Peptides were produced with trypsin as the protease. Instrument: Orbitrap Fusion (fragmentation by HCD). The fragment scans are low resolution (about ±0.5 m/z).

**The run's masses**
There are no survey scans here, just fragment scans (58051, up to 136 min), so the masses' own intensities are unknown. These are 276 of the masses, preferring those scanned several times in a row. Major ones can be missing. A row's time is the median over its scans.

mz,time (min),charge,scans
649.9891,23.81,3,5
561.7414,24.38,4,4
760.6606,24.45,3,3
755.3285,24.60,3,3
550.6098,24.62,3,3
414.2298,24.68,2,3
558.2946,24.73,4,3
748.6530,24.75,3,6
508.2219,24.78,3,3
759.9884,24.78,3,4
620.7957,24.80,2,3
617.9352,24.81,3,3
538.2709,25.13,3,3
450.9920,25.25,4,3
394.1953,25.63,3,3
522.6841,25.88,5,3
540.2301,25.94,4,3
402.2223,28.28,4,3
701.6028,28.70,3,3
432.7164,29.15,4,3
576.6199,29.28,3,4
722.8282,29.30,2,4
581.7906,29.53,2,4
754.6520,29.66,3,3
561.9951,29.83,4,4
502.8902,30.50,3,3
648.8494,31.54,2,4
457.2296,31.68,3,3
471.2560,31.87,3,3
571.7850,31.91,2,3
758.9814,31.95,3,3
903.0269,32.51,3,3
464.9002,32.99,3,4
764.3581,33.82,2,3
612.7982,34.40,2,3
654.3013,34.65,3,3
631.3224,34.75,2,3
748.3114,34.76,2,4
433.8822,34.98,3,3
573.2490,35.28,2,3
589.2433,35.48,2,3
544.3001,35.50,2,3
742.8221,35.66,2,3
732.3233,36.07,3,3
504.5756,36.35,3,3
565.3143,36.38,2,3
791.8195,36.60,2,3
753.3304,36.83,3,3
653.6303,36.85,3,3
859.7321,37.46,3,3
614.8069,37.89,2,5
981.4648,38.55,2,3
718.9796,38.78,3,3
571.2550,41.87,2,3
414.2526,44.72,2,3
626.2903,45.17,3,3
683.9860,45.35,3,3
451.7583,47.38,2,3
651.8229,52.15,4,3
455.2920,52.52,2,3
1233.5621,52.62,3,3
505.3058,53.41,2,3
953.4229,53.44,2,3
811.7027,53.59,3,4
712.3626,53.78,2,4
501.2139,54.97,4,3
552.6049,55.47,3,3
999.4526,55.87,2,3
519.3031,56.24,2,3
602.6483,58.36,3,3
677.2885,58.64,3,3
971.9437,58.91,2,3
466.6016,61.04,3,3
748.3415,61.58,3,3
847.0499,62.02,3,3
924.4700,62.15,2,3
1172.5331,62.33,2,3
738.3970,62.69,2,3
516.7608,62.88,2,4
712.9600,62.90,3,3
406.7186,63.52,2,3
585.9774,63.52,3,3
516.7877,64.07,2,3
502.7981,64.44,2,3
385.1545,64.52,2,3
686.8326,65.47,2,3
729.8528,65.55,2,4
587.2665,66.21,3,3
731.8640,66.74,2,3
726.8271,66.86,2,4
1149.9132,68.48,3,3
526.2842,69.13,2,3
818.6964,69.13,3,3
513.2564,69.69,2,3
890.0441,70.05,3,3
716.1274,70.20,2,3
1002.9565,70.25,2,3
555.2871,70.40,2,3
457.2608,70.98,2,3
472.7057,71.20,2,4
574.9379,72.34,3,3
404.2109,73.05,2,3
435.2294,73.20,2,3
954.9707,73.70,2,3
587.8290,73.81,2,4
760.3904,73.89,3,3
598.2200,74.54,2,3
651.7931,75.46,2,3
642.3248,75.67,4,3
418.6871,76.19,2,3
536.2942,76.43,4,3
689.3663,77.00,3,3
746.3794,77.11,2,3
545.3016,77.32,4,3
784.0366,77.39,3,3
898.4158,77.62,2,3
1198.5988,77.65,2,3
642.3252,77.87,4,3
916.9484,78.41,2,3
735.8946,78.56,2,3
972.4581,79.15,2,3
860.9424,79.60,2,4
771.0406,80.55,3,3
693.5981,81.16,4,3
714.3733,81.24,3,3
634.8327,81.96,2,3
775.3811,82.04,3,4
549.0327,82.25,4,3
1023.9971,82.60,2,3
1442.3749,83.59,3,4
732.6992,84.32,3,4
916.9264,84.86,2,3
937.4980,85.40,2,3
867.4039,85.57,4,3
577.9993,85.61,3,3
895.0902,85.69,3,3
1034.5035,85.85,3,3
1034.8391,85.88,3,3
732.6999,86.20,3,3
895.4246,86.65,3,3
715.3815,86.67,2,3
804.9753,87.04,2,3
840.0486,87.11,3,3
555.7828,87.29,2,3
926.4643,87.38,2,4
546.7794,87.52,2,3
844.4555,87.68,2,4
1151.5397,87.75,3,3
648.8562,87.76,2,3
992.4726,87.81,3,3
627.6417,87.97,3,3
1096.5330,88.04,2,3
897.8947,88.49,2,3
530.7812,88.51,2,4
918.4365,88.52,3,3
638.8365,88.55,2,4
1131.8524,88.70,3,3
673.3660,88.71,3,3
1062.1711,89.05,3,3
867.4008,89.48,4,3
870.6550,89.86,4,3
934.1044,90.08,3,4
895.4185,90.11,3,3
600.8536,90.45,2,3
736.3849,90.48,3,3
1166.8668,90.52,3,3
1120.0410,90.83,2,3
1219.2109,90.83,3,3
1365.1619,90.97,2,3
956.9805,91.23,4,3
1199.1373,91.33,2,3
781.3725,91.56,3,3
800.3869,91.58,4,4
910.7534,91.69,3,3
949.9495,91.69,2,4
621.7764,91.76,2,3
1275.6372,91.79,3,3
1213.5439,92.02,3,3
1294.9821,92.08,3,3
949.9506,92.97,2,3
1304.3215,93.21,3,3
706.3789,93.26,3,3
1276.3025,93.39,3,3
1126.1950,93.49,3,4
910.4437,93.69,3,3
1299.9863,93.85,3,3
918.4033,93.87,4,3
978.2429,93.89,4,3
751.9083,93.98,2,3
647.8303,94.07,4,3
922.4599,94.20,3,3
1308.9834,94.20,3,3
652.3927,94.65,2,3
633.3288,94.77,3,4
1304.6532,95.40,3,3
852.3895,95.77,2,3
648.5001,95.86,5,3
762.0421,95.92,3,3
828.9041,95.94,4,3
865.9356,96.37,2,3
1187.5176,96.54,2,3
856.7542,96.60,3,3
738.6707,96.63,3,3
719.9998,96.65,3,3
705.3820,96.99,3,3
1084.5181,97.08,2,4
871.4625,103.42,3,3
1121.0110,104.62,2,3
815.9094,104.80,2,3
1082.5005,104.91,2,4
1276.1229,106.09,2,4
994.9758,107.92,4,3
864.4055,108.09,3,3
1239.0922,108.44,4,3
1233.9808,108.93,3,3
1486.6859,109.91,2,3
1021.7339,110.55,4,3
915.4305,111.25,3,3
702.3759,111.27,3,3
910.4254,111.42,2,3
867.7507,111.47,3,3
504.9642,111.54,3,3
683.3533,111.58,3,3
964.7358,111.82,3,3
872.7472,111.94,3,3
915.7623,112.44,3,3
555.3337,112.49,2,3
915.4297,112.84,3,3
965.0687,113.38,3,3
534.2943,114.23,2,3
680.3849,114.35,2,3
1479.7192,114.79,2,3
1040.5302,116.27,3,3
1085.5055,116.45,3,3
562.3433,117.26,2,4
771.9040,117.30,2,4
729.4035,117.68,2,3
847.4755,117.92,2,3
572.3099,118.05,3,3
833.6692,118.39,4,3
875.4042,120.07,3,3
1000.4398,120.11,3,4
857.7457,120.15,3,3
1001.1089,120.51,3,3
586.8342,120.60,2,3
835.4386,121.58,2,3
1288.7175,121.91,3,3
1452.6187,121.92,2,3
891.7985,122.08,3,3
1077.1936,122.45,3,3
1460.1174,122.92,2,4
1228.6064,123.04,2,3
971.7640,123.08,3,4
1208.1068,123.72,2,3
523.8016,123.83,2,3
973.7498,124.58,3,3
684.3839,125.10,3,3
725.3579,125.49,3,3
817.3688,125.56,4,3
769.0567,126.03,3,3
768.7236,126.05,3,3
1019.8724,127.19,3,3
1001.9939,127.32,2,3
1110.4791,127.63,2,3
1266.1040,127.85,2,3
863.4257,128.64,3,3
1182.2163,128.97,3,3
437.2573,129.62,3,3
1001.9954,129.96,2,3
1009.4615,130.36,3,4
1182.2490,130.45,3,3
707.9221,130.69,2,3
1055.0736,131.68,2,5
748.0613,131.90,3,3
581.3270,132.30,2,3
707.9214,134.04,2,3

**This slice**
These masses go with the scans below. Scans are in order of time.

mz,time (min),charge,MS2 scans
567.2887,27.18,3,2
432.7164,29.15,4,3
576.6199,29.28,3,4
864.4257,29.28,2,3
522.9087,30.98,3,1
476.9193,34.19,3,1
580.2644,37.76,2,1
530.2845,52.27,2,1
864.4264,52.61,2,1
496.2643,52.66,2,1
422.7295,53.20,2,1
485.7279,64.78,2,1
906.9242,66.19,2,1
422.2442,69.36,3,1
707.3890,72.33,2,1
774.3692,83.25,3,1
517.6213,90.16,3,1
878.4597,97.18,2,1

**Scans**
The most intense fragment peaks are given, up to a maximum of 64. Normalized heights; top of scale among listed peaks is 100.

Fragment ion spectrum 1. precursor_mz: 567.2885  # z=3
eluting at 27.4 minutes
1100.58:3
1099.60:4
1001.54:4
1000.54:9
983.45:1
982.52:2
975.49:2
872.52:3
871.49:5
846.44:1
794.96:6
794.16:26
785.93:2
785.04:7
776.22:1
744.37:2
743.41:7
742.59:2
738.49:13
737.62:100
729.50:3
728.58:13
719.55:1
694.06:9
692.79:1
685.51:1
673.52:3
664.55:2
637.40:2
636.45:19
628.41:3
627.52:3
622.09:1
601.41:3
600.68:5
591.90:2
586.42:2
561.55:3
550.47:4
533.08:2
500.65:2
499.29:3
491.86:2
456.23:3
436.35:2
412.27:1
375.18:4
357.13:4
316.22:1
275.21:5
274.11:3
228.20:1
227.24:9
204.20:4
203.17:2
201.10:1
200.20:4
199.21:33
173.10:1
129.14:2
Fragment matches: 204.20 (y2 +GK), 275.21 (y3 +A), 499.29 (y5 +SH), 628.41 (y6 +E), 743.41 (y7 +D), 871.49 (y8 +K), 1000.54 (y9 +E), 1099.60 (y10 +V), 550.47 (y10^2+), 694.06 (y13^2+ +DAT), 737.62 (y14^2+ +S), 794.16 (y15^2+ +L), 227.24 (b2 +LL), 129.14 (y1-18), 591.90 (y11-18^2+), 627.52 (y12-18^2+), 728.58 (y14-18^2+), 785.04 (y15-18^2+), 199.21 (a2), 744.37 (y7 isotope), 872.52 (y8 isotope), 1001.54 (y9 isotope), 1100.58 (y10 isotope)
Proposed sequence: LLSDATVEKDESHAGK (confidence 99%)

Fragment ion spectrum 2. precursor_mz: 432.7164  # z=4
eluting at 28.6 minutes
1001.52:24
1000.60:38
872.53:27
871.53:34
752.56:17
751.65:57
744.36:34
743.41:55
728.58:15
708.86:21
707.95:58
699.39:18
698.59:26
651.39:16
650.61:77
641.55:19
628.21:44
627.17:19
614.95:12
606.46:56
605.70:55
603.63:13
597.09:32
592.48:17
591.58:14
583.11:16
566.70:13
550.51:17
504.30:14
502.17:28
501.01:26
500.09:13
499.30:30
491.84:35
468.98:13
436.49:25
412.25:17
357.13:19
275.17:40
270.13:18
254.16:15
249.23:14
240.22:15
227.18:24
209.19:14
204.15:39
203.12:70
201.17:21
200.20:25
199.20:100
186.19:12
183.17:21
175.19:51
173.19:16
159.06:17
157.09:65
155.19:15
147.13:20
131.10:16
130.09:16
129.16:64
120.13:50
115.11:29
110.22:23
Compared with scan 1, the neutral mass is about 27.99 Da heavier. Shared peaks include scan 1's y2, y3, y5, y6, y7, y8, y9 and y10^2+. Shifted by that mass, divided by the ion's charge: scan 1's y13^2+ to 707.95, y14^2+ to 751.65.
Fragment matches: 147.13 (y1 +K), 204.15 (y2 +G), 275.17 (y3 +A), 412.25 (y4 +H), 499.30 (y5 +S), 628.21 (y6 +E), 743.41 (y7 +D), 871.53 (y8 +K), 436.49 (y8^2+), 1000.60 (y9 +E), 501.01 (y9^2+), 550.51 (y10^2+ +V), 614.95 (y11^2+ +T(fo)), 650.61 (y12^2+ +A), 707.95 (y13^2+ +D), 751.65 (y14^2+ +S), 227.18 (b2 +LL), 129.16 (y1-18), 186.19 (y2-18), 209.19 (b2-18), 199.20 (a2), 110.22 (immonium H), 744.36 (y7 isotope), 1001.52 (y9 isotope)
Proposed sequence: LLSDAT(fo)VEKDESHAGK (confidence 70%); alternatively LLS(fo)DATVEKDESHAGK (confidence 15%)
Too few site-determining ions to place the modification firmly.

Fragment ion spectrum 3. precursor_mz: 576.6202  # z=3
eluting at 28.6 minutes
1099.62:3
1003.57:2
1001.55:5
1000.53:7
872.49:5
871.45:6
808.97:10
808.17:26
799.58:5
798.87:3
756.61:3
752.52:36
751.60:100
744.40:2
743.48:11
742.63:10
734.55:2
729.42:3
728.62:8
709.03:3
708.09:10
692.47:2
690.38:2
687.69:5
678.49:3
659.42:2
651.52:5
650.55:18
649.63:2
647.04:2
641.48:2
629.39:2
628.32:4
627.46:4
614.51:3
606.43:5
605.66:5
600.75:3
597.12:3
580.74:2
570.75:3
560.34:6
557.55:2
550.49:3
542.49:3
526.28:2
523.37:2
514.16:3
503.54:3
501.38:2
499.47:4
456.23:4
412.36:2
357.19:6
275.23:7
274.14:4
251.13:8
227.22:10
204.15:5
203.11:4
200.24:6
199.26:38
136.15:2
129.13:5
Against scan 1, this peptide measures about 28.00 Da heavier. The peaks in common include scan 1's b2, y2, y3, y7, y8, y9, y10 and y10^2+. Moved by the same mass, divided by the ion's charge: that scan's y13^2+ to 708.09, y14^2+ to 751.60, y15^2+ to 808.17.
Fragment matches: 204.15 (y2 +GK), 275.23 (y3 +A), 412.36 (y4 +H), 743.48 (y7 +DES), 871.45 (y8 +K), 1000.53 (y9 +E), 1099.62 (y10 +V), 550.49 (y10^2+), 650.55 (y12^2+ +AT(fo)), 708.09 (y13^2+ +D), 751.60 (y14^2+ +S), 808.17 (y15^2+ +L), 227.22 (b2 +LL), 728.62 (b7), 742.63 (y14-18^2+), 199.26 (a2), 744.40 (y7 isotope), 872.49 (y8 isotope), 1001.55 (y9 isotope)
Proposed sequence: LLSDAT(fo)VEKDESHAGK (confidence 70%); alternatively LLS(fo)DATVEKDESHAGK (confidence 15%)
Too few site-determining ions to place the modification firmly.

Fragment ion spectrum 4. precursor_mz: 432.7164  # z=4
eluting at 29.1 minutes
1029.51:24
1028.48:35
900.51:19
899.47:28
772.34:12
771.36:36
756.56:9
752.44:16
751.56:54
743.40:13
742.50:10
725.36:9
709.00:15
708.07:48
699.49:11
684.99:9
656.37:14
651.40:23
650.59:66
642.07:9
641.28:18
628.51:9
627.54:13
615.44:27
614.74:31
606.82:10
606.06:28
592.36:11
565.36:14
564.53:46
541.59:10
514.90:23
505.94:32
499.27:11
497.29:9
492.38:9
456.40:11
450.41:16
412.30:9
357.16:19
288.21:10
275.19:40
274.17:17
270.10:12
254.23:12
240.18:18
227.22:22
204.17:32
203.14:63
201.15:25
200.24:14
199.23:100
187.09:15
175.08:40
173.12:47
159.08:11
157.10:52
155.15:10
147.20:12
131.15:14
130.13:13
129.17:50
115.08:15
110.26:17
Against scan 1, this peptide measures about 27.99 Da heavier. Shared peaks include that scan's b2, y2 and y3. Shifted by that mass, divided by the ion's charge: that scan's y6 to 656.37, y7 to 771.36, y8 to 899.47, y9 to 1028.48, y10^2+ to 564.53.
Fragment matches: 147.20 (y1 +K), 204.17 (y2 +G), 275.19 (y3 +A), 412.30 (y4 +H), 656.37 (y6 +ES(fo)), 771.36 (y7 +D), 899.47 (y8 +K), 450.41 (y8^2+), 1028.48 (y9 +E), 514.90 (y9^2+), 564.53 (y10^2+ +V), 614.74 (y11^2+ +T), 650.59 (y12^2+ +A), 708.07 (y13^2+ +D), 751.56 (y14^2+ +S), 227.22 (b2 +LL), 129.17 (y1-18), 187.09 (y2-17), 742.50 (y14-18^2+), 592.36 (b11-18^2+), 199.23 (a2), 772.34 (y7 isotope), 900.51 (y8 isotope), 1029.51 (y9 isotope)
Proposed sequence: LLSDATVEKDES(fo)HAGK (confidence 60%); alternatively LLSDATVEK(fo)DESHAGK (confidence 25%)
Too few site-determining ions to place the modification firmly.

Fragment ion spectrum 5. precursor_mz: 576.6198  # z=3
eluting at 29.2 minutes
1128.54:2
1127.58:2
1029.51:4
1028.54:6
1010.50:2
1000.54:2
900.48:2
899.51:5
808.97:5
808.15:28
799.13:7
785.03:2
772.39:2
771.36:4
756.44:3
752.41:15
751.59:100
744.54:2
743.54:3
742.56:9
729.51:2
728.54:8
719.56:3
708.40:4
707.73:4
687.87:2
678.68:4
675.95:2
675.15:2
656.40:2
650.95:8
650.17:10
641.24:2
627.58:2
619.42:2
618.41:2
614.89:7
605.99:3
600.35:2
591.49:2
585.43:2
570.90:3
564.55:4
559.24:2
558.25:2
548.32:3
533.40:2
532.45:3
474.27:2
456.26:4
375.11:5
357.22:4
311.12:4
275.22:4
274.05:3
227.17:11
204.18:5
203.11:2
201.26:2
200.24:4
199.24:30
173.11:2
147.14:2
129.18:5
Relative to scan 1, the neutral mass is about 27.99 Da heavier. Recurring here: scan 1's b2, y2 and y3. Moved by the same mass: that scan's y6 to 656.40, y7 to 771.36, y8 to 899.51, y9 to 1028.54, y10 to 1127.58.
Fragment matches: 204.18 (y2 +GK), 275.22 (y3 +A), 656.40 (y6 +ES(fo)H), 771.36 (y7 +D), 899.51 (y8 +K), 1028.54 (y9 +E), 1127.58 (y10 +V), 564.55 (y10^2+), 614.89 (y11^2+ +T), 751.59 (y14^2+ +SDA), 808.15 (y15^2+ +L), 227.17 (b2 +LL), 129.18 (y1-18), 1010.50 (y9-18), 742.56 (y14-18^2+), 199.24 (a2), 650.17 (y12^2+ or b12-18^2+), 772.39 (y7 isotope), 900.48 (y8 isotope), 1029.51 (y9 isotope), 1128.54 (y10 isotope)
Proposed sequence: LLSDATVEKDES(fo)HAGK (confidence 85%)

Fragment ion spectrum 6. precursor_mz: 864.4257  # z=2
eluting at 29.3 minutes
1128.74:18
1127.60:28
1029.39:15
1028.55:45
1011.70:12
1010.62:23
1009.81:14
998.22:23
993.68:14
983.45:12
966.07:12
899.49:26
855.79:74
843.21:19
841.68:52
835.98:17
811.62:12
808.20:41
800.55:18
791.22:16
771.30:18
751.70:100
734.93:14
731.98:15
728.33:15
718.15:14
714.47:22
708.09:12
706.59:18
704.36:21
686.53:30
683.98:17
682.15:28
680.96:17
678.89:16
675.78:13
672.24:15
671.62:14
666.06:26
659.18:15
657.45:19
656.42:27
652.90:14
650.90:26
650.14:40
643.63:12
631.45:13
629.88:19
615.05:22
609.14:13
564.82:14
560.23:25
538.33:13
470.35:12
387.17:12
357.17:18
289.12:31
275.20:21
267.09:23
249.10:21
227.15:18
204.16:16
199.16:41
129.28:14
Same neutral mass as scan 5, at another charge and at about the same time. Recurring here: scan 5's y6, y7, y8, y9, y10, y11^2+, y14^2+ and y15^2+.
Fragment matches: 204.16 (y2 +GK), 275.20 (y3 +A), 656.42 (y6 +ES(fo)H), 771.30 (y7 +D), 899.49 (y8 +K), 1028.55 (y9 +E), 1127.60 (y10 +V), 615.05 (y11^2+ +T), 708.09 (y13^2+ +DA), 751.70 (y14^2+ +S), 808.20 (y15^2+ +L), 227.15 (b2 +LL), 199.16 (a2), 650.14 (y12^2+ or b12-18^2+), 855.79 (parent-18^2+), 1029.39 (y9 isotope), 1128.74 (y10 isotope)
Proposed sequence: LLSDATVEKDES(fo)HAGK (confidence 85%)

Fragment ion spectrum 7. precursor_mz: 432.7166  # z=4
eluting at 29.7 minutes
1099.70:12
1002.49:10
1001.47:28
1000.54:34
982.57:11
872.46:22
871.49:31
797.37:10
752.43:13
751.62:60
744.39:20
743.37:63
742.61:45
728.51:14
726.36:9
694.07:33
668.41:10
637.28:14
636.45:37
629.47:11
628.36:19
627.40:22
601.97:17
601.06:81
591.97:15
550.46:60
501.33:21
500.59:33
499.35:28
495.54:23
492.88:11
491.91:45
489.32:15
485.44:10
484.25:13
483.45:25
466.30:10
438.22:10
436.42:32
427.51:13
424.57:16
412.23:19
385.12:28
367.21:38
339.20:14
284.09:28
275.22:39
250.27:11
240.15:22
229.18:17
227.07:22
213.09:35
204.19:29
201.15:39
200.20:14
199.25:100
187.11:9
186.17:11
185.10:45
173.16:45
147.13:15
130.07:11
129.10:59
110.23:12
The same neutral mass as scan 5, in a different charge state and at about the same time. A modification may sit on another residue here, which would move the fragments between the two sites. Shared peaks include that scan's y2, y3 and y14^2+.
Fragment matches: 147.13 (y1 +K), 204.19 (y2 +G), 275.22 (y3 +A), 412.23 (y4 +H), 499.35 (y5 +S), 250.27 (y5^2+), 628.36 (y6 +E), 743.37 (y7 +D), 871.49 (y8 +K), 436.42 (y8^2+), 1000.54 (y9 +E), 1099.70 (y10 +V), 550.46 (y10^2+), 367.21 (y10^3+), 601.06 (y11^2+ +T), 636.45 (y12^2+ +A), 694.07 (y13^2+ +D), 751.62 (y14^2+ +S(fo)), 728.51 (b7), 129.10 (y1-18), 726.36 (y7-17), 591.97 (y11-18^2+), 627.40 (y12-18^2+), 199.25 (a2), 110.23 (immonium H), 744.39 (y7 isotope), 872.46 (y8 isotope)
Proposed sequence: LLS(fo)DATVEKDESHAGK (confidence 85%)

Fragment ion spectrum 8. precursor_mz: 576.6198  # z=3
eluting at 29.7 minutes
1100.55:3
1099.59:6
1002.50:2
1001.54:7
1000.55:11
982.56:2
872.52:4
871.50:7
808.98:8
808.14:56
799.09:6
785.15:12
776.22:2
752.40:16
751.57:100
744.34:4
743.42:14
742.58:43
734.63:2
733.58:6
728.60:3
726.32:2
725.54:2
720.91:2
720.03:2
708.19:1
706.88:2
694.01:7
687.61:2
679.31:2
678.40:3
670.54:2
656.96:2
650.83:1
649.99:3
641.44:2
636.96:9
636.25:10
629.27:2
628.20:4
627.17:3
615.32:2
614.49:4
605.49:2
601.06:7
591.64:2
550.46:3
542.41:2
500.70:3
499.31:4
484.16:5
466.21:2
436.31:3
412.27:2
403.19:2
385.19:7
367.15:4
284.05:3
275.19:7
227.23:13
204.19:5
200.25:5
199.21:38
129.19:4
Same precursor as scan 5. A modification may sit on another residue here, which would move the fragments between the two sites. The peaks in common include that scan's b2, y2, y3, y14^2+ and y15^2+.
Fragment matches: 204.19 (y2 +GK), 275.19 (y3 +A), 412.27 (y4 +H), 499.31 (y5 +S), 743.42 (y7 +DE), 871.50 (y8 +K), 436.31 (y8^2+), 1000.55 (y9 +E), 500.70 (y9^2+), 1099.59 (y10 +V), 550.46 (y10^2+), 601.06 (y11^2+ +T), 636.25 (y12^2+ +A), 694.01 (y13^2+ +D), 751.57 (y14^2+ +S(fo)), 808.14 (y15^2+ +L), 227.23 (b2 +LL), 129.19 (y1-18), 726.32 (y7-17), 742.58 (y14-18^2+), 199.21 (a2), 744.34 (y7 isotope), 872.52 (y8 isotope), 1001.54 (y9 isotope)
Proposed sequence: LLS(fo)DATVEKDESHAGK (confidence 85%)

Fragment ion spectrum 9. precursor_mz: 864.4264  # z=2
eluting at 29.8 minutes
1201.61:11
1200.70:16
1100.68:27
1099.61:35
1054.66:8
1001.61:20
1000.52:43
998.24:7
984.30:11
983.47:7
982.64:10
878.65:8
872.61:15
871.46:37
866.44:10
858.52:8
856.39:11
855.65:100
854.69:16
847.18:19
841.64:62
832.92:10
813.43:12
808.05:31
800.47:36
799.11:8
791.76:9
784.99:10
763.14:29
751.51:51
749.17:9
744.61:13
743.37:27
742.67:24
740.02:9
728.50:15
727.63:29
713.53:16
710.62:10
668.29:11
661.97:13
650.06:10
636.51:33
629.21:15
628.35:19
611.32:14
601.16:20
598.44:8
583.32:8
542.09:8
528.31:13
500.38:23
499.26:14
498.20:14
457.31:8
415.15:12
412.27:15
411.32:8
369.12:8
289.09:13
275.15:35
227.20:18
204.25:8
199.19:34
Same neutral mass as scan 5, at another charge. A modification may sit on another residue here, which would move the fragments between the two sites. Recurring here: that scan's b2, y2, y3, y14^2+ and y15^2+.
Fragment matches: 204.25 (y2 +GK), 275.15 (y3 +A), 412.27 (y4 +H), 499.26 (y5 +S), 628.35 (y6 +E), 743.37 (y7 +D), 871.46 (y8 +K), 1000.52 (y9 +E), 1099.61 (y10 +V), 1200.70 (y11 +T), 636.51 (y12^2+ +A), 751.51 (y14^2+ +S(fo)D), 808.05 (y15^2+ +L), 227.20 (b2 +LL), 457.31 (b4 +S(fo)D), 528.31 (b5 +A), 799.11 (y15-18^2+), 199.19 (a2), 500.38 (a5), 611.32 (b6-18 or y6-17), 855.65 (parent-18^2+), 872.61 (y8 isotope), 1001.61 (y9 isotope), 1201.61 (y11 isotope)
Proposed sequence: LLS(fo)DATVEKDESHAGK (confidence 85%)

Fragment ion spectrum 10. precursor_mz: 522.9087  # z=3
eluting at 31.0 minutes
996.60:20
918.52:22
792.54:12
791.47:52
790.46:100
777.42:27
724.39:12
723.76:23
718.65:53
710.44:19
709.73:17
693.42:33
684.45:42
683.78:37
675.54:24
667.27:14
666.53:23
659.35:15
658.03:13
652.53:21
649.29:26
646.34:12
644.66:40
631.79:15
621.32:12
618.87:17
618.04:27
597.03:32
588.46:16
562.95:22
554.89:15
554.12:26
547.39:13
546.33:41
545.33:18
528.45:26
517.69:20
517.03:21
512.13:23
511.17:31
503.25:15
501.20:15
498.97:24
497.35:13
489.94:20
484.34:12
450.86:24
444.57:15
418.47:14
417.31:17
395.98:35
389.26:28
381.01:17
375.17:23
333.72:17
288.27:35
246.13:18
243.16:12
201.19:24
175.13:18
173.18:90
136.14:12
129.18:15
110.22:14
Fragment matches: 175.13 (y1 +R), 288.27 (y2 +I), 417.31 (y3 +E), 546.33 (y4 +E), 693.42 (y5 +F), 790.46 (y6 +P), 395.98 (y6^2+), 918.52 (y7 +Q), 528.45 (y8^2+ +H), 597.03 (y9^2+ +H), 718.65 (y11^2+ +NE), 246.13 (b2 +MN), 375.17 (b3 +E), 649.29 (b5 +HH), 777.42 (b6 +Q), 389.26 (b6^2+), 511.17 (b8^2+ +PF), 621.32 (a5), 517.03 (parent-18^3+), 110.22 (immonium H), 547.39 (y4 isotope), 791.47 (y6 isotope)
Proposed sequence: MNEHHQPFEEIR (confidence 99%)

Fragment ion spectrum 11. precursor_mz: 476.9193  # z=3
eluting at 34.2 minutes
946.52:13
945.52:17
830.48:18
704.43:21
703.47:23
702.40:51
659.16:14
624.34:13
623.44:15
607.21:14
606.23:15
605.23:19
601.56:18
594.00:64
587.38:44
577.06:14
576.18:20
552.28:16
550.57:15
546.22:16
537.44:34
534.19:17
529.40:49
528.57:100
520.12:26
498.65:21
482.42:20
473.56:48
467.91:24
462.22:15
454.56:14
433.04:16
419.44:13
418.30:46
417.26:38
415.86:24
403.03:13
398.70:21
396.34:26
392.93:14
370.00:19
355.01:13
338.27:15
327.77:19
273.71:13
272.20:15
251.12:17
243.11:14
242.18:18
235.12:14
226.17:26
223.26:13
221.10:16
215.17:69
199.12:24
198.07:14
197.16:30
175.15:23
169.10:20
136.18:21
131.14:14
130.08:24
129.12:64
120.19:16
Fragment matches: 175.15 (y1 +R), 417.26 (y3 +NQ), 587.38 (y5 +GL), 702.40 (y6 +D), 830.48 (y7 +K), 415.86 (y7^2+), 945.52 (y8 +D), 473.56 (y8^2+), 537.44 (y9^2+ +Q), 594.00 (y10^2+ +L), 338.27 (b3-18), 215.17 (a2), 703.47 (y6 isotope), 946.52 (y8 isotope)
Proposed sequence: EILQDKDGLNQR (confidence 98%)

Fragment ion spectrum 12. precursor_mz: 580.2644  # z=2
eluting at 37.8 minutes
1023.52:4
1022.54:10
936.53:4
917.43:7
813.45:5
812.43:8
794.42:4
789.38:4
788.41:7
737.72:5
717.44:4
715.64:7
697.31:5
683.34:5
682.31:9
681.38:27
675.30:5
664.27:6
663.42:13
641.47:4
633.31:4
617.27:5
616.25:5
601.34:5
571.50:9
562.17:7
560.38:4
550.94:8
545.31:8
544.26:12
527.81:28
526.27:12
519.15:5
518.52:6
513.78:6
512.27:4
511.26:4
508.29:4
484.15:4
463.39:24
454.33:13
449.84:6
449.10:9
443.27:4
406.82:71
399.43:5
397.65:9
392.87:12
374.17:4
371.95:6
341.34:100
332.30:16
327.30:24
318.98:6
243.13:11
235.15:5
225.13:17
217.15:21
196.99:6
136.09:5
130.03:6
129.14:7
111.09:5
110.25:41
Fragment matches: 235.15 (y2 +ES), 616.25 (y5 +HML), 717.44 (y6 +T), 788.41 (y7 +A), 1022.54 (y9 +SF), 225.13 (b2 +HS), 443.27 (b4 +FA), 544.26 (b5 +T), 681.38 (b6 +H), 341.34 (b6^2+), 812.43 (b7 +M), 406.82 (b7^2+), 463.39 (b8^2+ +L), 527.81 (b9^2+ +E), 217.15 (y2-18), 917.43 (y8-18), 526.27 (b5-18), 663.42 (b6-18), 794.42 (b7-18), 571.50 (parent-18^2+), 664.27 (b6-18 isotope), 682.31 (b6 isotope), 789.38 (y7 isotope), 813.45 (b7 isotope), 1023.52 (y9 isotope)
Proposed sequence: HSFATHMLES (confidence 99%)

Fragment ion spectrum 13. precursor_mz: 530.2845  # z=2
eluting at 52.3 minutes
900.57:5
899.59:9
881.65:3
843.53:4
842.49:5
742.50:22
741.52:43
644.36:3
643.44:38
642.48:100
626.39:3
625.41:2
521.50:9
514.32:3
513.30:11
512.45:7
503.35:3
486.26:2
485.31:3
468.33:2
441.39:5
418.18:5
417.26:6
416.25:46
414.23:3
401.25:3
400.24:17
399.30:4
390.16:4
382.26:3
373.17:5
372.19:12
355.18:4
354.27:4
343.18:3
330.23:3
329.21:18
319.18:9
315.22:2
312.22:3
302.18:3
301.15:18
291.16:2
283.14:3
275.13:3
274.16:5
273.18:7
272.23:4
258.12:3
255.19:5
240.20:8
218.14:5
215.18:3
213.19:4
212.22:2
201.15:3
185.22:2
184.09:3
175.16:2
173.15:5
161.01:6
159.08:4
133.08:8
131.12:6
Fragment matches: 175.16 (y1 +R), 272.23 (y2 +P), 329.21 (y3 +G), 416.25 (y4 +S), 642.48 (y6 +LL), 741.52 (y7 +V), 842.49 (y8 +T), 899.59 (y9 +G), 161.01 (b2 +GC), 218.14 (b3 +G), 319.18 (b4 +T), 255.19 (y2-17), 312.22 (y3-17), 399.30 (y4-17), 625.41 (y6-17), 881.65 (y9-18), 301.15 (b4-18), 400.24 (b5-18), 513.30 (b6-18), 626.39 (b7-18), 133.08 (a2), 291.16 (a4), 503.35 (a6), 521.50 (parent-18^2+), 401.25 (b5-18 isotope), 417.26 (y4 isotope), 514.32 (b6-18 isotope), 643.44 (y6 isotope), 742.50 (y7 isotope), 900.57 (y9 isotope)
Proposed sequence: GCGTVLLSGPR (confidence 90%)

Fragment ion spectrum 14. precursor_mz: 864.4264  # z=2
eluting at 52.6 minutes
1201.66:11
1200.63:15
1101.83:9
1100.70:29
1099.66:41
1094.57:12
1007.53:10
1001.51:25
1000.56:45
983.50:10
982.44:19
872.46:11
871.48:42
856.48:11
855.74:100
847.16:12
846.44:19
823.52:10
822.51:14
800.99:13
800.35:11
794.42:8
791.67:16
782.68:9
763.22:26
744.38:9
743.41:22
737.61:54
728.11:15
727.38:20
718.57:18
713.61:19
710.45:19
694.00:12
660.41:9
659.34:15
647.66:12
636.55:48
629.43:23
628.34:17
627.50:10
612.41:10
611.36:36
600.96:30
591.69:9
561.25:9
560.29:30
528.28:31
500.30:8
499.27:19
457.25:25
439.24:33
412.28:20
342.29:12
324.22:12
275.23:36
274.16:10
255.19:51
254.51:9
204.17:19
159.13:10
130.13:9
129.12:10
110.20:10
The same precursor as scan 9, but 23 min later. A modification may sit on another residue here, which would move the fragments between the two sites. Recurring here: that scan's y5, y6, y7, y8, y9, y10, y11 and y12^2+.
Fragment matches: 204.17 (y2 +GK), 275.23 (y3 +A), 412.28 (y4 +H), 499.27 (y5 +S), 628.34 (y6 +E), 743.41 (y7 +D), 871.48 (y8 +K), 1000.56 (y9 +E), 1099.66 (y10 +V), 1200.63 (y11 +T), 600.96 (y11^2+), 636.55 (y12^2+ +A), 694.00 (y13^2+ +D), 737.61 (y14^2+ +S), 255.19 (b2 +(fo)-LL), 342.29 (b3 +S), 457.25 (b4 +D), 528.28 (b5 +A), 629.43 (b6 +T), 129.12 (y1-18), 324.22 (b3-18), 439.24 (b4-18), 611.36 (b6-18), 710.45 (b7-18), 855.74 (parent-18^2+), 110.20 (immonium H), 612.41 (b6-18 isotope), 744.38 (y7 isotope), 872.46 (y8 isotope), 1001.51 (y9 isotope), 1100.70 (y10 isotope), 1201.66 (y11 isotope)
Proposed sequence: (fo)-LLSDATVEKDESHAGK (confidence 85%)

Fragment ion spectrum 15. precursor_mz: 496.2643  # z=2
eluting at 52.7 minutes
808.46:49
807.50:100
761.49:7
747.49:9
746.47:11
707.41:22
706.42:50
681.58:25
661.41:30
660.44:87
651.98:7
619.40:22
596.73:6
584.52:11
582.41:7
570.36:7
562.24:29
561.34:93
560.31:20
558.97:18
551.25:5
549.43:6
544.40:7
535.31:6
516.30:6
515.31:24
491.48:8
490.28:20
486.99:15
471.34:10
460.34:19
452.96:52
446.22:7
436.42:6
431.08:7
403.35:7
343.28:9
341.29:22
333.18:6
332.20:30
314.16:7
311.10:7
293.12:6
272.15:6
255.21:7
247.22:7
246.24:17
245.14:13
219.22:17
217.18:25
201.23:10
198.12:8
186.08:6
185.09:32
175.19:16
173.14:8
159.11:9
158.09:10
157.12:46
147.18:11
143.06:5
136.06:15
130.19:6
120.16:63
Fragment matches: 175.19 (y1 +R), 460.34 (y4 +S(fo)GI), 561.34 (y5 +T), 660.44 (y6 +V), 807.50 (y7 +F), 452.96 (y8^2+ +P), 185.09 (b2 +SP), 332.20 (b3 +F), 544.40 (y5-17), 314.16 (b3-18), 157.12 (a2), 403.35 (a4), 619.40 (a6), 120.16 (immonium F), 562.24 (y5 isotope), 661.41 (y6 isotope), 808.46 (y7 isotope)
Proposed sequence: SPFVTS(fo)GIR (confidence 85%)

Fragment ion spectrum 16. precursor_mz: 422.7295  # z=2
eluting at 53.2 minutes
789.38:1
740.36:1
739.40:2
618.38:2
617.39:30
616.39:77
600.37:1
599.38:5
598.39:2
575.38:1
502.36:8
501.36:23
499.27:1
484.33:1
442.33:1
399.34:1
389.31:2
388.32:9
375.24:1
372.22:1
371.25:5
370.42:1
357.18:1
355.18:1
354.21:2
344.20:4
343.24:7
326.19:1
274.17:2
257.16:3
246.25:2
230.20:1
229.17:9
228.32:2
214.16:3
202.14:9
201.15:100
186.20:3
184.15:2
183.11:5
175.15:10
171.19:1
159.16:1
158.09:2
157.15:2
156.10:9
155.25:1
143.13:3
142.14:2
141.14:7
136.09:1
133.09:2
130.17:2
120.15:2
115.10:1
Fragment matches: 175.15 (y1 +R), 388.32 (y3 +NV), 501.36 (y4 +I), 616.39 (y5 +D), 229.17 (b2 +DI), 344.20 (b3 +D), 158.09 (y1-17), 257.16 (y2-17), 371.25 (y3-17), 598.39 (y5-18), 599.38 (y5-17), 201.15 (a2), 372.22 (y3-17 isotope), 389.31 (y3 isotope), 502.36 (y4 isotope), 600.37 (y5-17 isotope), 617.39 (y5 isotope)
Proposed sequence: DIDINVR (confidence 99%)

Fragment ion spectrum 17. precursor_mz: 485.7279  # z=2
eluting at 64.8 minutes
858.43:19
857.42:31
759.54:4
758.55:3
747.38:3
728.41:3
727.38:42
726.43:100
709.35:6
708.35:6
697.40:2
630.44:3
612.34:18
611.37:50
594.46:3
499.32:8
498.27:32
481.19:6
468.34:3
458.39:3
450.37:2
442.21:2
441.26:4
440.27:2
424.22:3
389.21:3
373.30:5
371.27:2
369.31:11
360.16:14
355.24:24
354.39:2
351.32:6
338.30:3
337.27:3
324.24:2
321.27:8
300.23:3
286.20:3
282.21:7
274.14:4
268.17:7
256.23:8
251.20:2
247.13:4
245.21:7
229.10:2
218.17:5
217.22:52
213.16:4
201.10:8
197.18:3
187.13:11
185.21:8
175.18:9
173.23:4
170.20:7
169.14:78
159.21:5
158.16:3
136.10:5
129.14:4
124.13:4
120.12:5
Fragment matches: 175.18 (y1 +R), 338.30 (y2 +Y), 441.26 (y3 +C), 498.27 (y4 +G), 611.37 (y5 +L), 726.43 (y6 +D), 857.42 (y7 +M), 245.21 (b2 +LM), 360.16 (b3 +D), 158.16 (y1-17), 321.27 (y2-17), 424.22 (y3-17), 481.19 (y4-17), 708.35 (y6-18), 709.35 (y6-17), 217.22 (a2), 136.10 (immonium Y), 499.32 (y4 isotope), 612.34 (y5 isotope), 727.38 (y6 isotope), 858.43 (y7 isotope)
Proposed sequence: LMDLGCYR (confidence 90%)

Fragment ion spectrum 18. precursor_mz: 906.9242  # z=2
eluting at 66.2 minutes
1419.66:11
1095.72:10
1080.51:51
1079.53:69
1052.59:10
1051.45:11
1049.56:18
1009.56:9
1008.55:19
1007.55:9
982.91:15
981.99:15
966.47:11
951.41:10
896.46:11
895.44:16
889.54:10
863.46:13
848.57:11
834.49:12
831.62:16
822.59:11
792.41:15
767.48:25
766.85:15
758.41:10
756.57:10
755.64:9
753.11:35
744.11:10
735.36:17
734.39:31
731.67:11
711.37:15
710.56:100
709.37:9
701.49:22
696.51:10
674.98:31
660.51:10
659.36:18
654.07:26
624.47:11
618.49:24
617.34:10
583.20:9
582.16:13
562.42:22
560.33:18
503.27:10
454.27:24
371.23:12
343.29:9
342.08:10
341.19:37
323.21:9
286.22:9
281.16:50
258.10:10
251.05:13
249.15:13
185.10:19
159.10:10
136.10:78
Fragment matches: 281.16 (y2 +YV), 734.39 (y7), 185.10 (b2 +LA), 371.23 (b4 +GE), 951.41 (b10), 1008.55 (b11 +G), 1079.53 (b12 +A), 624.47 (b14^2+ +PA), 1419.66 (b16 +GD), 710.56 (b16^2+), 766.85 (b17^2+ +L), 848.57 (b18^2+ +Y), 1051.45 (a12), 136.10 (immonium Y), 735.36 (y7 isotope), 1009.56 (b11 isotope), 1080.51 (b12 isotope)
Proposed sequence: LAGEGEAGEHGAPAGDLYV (confidence 99%)

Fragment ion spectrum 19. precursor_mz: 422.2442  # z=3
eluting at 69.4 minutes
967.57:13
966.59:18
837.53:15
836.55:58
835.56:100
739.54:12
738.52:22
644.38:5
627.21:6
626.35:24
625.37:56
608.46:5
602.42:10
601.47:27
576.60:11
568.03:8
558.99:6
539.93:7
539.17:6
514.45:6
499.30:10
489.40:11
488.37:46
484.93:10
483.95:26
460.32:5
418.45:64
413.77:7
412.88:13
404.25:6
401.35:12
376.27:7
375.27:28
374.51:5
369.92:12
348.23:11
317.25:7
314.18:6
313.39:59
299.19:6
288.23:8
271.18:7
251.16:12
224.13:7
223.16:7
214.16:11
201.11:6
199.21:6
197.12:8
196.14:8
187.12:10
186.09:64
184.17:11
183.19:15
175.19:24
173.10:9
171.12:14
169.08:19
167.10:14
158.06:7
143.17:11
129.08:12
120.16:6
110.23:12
Fragment matches: 175.19 (y1 +R), 288.23 (y2 +L), 375.27 (y3 +S), 488.37 (y4 +I), 625.37 (y5 +H), 313.39 (y5^2+), 738.52 (y6 +L), 369.92 (y6^2+), 835.56 (y7 +P), 418.45 (y7^2+), 966.59 (y8 +M), 483.95 (y8^2+), 576.60 (y10^2+ +GQ), 171.12 (b2 +LG), 299.19 (b3 +Q), 158.06 (y1-17), 608.46 (y5-17), 143.17 (a2), 110.23 (immonium H), 376.27 (y3 isotope), 626.35 (y5 isotope), 739.54 (y6 isotope), 836.55 (y7 isotope), 967.57 (y8 isotope)
Proposed sequence: LGQMPLHISLR (confidence 99%)

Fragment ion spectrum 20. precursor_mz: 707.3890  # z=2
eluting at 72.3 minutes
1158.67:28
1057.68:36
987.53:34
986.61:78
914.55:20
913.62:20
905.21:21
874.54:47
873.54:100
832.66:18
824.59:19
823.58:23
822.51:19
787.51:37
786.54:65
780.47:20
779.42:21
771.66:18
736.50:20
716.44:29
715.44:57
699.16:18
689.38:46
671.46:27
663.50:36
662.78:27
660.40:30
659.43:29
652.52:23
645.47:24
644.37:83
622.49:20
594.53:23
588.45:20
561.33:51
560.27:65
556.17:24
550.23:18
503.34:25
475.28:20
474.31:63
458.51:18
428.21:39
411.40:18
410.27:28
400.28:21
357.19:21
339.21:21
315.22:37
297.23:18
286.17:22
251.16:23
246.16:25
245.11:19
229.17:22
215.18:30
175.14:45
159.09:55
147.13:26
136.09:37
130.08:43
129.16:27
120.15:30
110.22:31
Fragment matches: 175.14 (y1 +R), 474.31 (y4 +PSD), 644.37 (y6 +GL), 715.44 (y7 +A), 786.54 (y8 +A), 873.54 (y9 +S), 986.61 (y10 +L), 1057.68 (y11 +A), 1158.67 (y12 +T), 357.19 (b4), 428.21 (b5 +A), 339.21 (b4-18), 410.27 (b5-18), 400.28 (a5), 671.46 (a8), 475.28 (y4 isotope), 645.47 (y6 isotope), 716.44 (y7 isotope), 787.51 (y8 isotope), 874.54 (y9 isotope), 987.53 (y10 isotope)
Proposed sequence: AAITALSAAGLPSDR (confidence 99%)

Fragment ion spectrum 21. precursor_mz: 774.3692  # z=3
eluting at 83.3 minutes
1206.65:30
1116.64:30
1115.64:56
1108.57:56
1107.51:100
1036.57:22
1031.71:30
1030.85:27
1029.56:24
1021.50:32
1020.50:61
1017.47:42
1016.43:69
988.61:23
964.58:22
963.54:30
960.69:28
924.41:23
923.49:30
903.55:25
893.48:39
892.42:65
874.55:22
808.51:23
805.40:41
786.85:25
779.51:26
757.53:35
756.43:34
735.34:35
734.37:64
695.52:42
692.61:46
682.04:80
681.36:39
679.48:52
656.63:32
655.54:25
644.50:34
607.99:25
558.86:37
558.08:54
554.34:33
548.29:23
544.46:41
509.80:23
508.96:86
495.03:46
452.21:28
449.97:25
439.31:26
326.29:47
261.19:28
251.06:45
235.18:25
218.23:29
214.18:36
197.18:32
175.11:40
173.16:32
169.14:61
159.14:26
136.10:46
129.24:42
Fragment matches: 175.11 (y1 +R), 548.29 (y4 +EED), 734.37 (y5 +W), 805.40 (y6 +A), 892.42 (y7 +S), 963.54 (y8 +A), 1020.50 (y9 +G), 1107.51 (y10 +S), 554.34 (y10^2+), 1206.65 (y11 +V), 261.19 (b2 +ME), 903.55 (b7), 452.21 (b7^2+), 508.96 (b8^2+ +L), 1115.64 (b9 +V), 607.99 (b10^2+ +V), 988.61 (a8), 1016.43 (b18^2+ or b8), 159.14 (immonium W), 735.34 (y5 isotope), 964.58 (y8 isotope), 1021.50 (y9 isotope), 1108.57 (y10 isotope), 1116.64 (b9 isotope)
Proposed sequence: MEQFRPNLVVSGASAWEEDR (confidence 99%)

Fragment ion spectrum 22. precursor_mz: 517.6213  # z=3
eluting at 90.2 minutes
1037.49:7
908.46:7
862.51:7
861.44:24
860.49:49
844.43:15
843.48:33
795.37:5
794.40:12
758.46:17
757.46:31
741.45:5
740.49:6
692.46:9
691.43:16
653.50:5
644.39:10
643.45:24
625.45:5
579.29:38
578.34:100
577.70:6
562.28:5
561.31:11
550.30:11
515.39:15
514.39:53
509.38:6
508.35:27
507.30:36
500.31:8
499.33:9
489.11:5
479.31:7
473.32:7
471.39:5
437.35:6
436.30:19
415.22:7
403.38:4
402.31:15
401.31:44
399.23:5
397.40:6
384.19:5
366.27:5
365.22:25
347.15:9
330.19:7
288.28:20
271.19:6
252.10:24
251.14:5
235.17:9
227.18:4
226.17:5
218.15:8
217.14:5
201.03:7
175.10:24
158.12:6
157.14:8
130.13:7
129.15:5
Fragment matches: 175.10 (y1 +R), 288.28 (y2 +L), 401.31 (y3 +L), 514.39 (y4 +L), 643.45 (y5 +E), 757.46 (y6 +N), 860.49 (y7 +C), 252.10 (b2 +NH), 365.22 (b3 +L), 436.30 (b4 +A), 507.30 (b5 +A), 578.34 (b6 +A), 691.43 (b7 +I), 794.40 (b8 +C), 908.46 (b9 +N), 1037.49 (b10 +E), 157.14 (y1-18), 271.19 (y2-17), 625.45 (y5-18), 740.49 (y6-17), 843.48 (y7-17), 235.17 (b2-17), 347.15 (b3-18), 561.31 (b6-17), 550.30 (a6), 366.27 (b3 isotope), 402.31 (y3 isotope), 437.35 (b4 isotope), 515.39 (y4 isotope), 562.28 (b6-17 isotope), 579.29 (b6 isotope), 644.39 (y5 isotope), 758.46 (y6 isotope), 795.37 (b8 isotope), 844.43 (y7-17 isotope), 861.44 (y7 isotope)
Proposed sequence: NHLAAAICNELLLR (confidence 90%)

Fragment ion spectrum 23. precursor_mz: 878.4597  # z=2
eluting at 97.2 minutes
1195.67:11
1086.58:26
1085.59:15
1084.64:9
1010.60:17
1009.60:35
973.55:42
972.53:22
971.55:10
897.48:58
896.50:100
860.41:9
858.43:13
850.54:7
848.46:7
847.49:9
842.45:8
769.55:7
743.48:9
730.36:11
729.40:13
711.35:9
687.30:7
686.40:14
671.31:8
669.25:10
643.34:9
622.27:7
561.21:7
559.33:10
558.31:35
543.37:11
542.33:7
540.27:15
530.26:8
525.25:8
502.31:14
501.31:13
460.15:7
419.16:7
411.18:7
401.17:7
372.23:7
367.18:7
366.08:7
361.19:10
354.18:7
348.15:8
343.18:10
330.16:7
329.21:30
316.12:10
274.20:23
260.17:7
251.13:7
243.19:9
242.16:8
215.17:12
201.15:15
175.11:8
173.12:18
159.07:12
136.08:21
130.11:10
Fragment matches: 501.31 (y4), 558.31 (y5 +G), 686.40 (y6 +Q), 896.50 (y8 +PI), 1009.60 (y9 +L), 1195.67 (y10 +W), 201.15 (b2 +SI), 329.21 (b3 +Q), 460.15 (b4 +M), 561.21 (b5 +T), 860.41 (b7 +WL), 130.11 (y1-17), 540.27 (y5-18), 669.25 (y6-17), 769.55 (y13-18^2+), 543.37 (b5-18), 729.40 (b6-18), 842.45 (b7-18), 173.12 (a2), 159.07 (immonium W), 559.33 (y5 isotope), 687.30 (y6 isotope), 897.48 (y8 isotope), 1010.60 (y9 isotope)
Proposed sequence: SIQMTWLPIQGPEQK (confidence 99%)

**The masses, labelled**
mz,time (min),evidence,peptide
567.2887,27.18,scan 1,LLSDATVEKDESHAGK
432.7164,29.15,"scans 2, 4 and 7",LLS(fo)DATVEKDESHAGK
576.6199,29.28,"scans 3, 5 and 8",LLS(fo)DATVEKDESHAGK
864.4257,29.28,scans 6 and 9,LLSDATVEKDES(fo)HAGK
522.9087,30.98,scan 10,MNEHHQPFEEIR
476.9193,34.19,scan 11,EILQDKDGLNQR
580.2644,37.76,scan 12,HSFATHMLES
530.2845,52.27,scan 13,GCGTVLLSGPR
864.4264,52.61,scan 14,(fo)-LLSDATVEKDESHAGK
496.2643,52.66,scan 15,SPFVTS(fo)GIR
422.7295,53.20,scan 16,DIDINVR
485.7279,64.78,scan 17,LMDLGCYR
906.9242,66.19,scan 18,LAGEGEAGEHGAPAGDLYV
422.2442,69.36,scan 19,LGQMPLHISLR
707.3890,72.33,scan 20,AAITALSAAGLPSDR
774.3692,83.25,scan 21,MEQFRPNLVVSGASAWEEDR
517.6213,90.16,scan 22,NHLAAAICNELLLR
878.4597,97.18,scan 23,SIQMTWLPIQGPEQK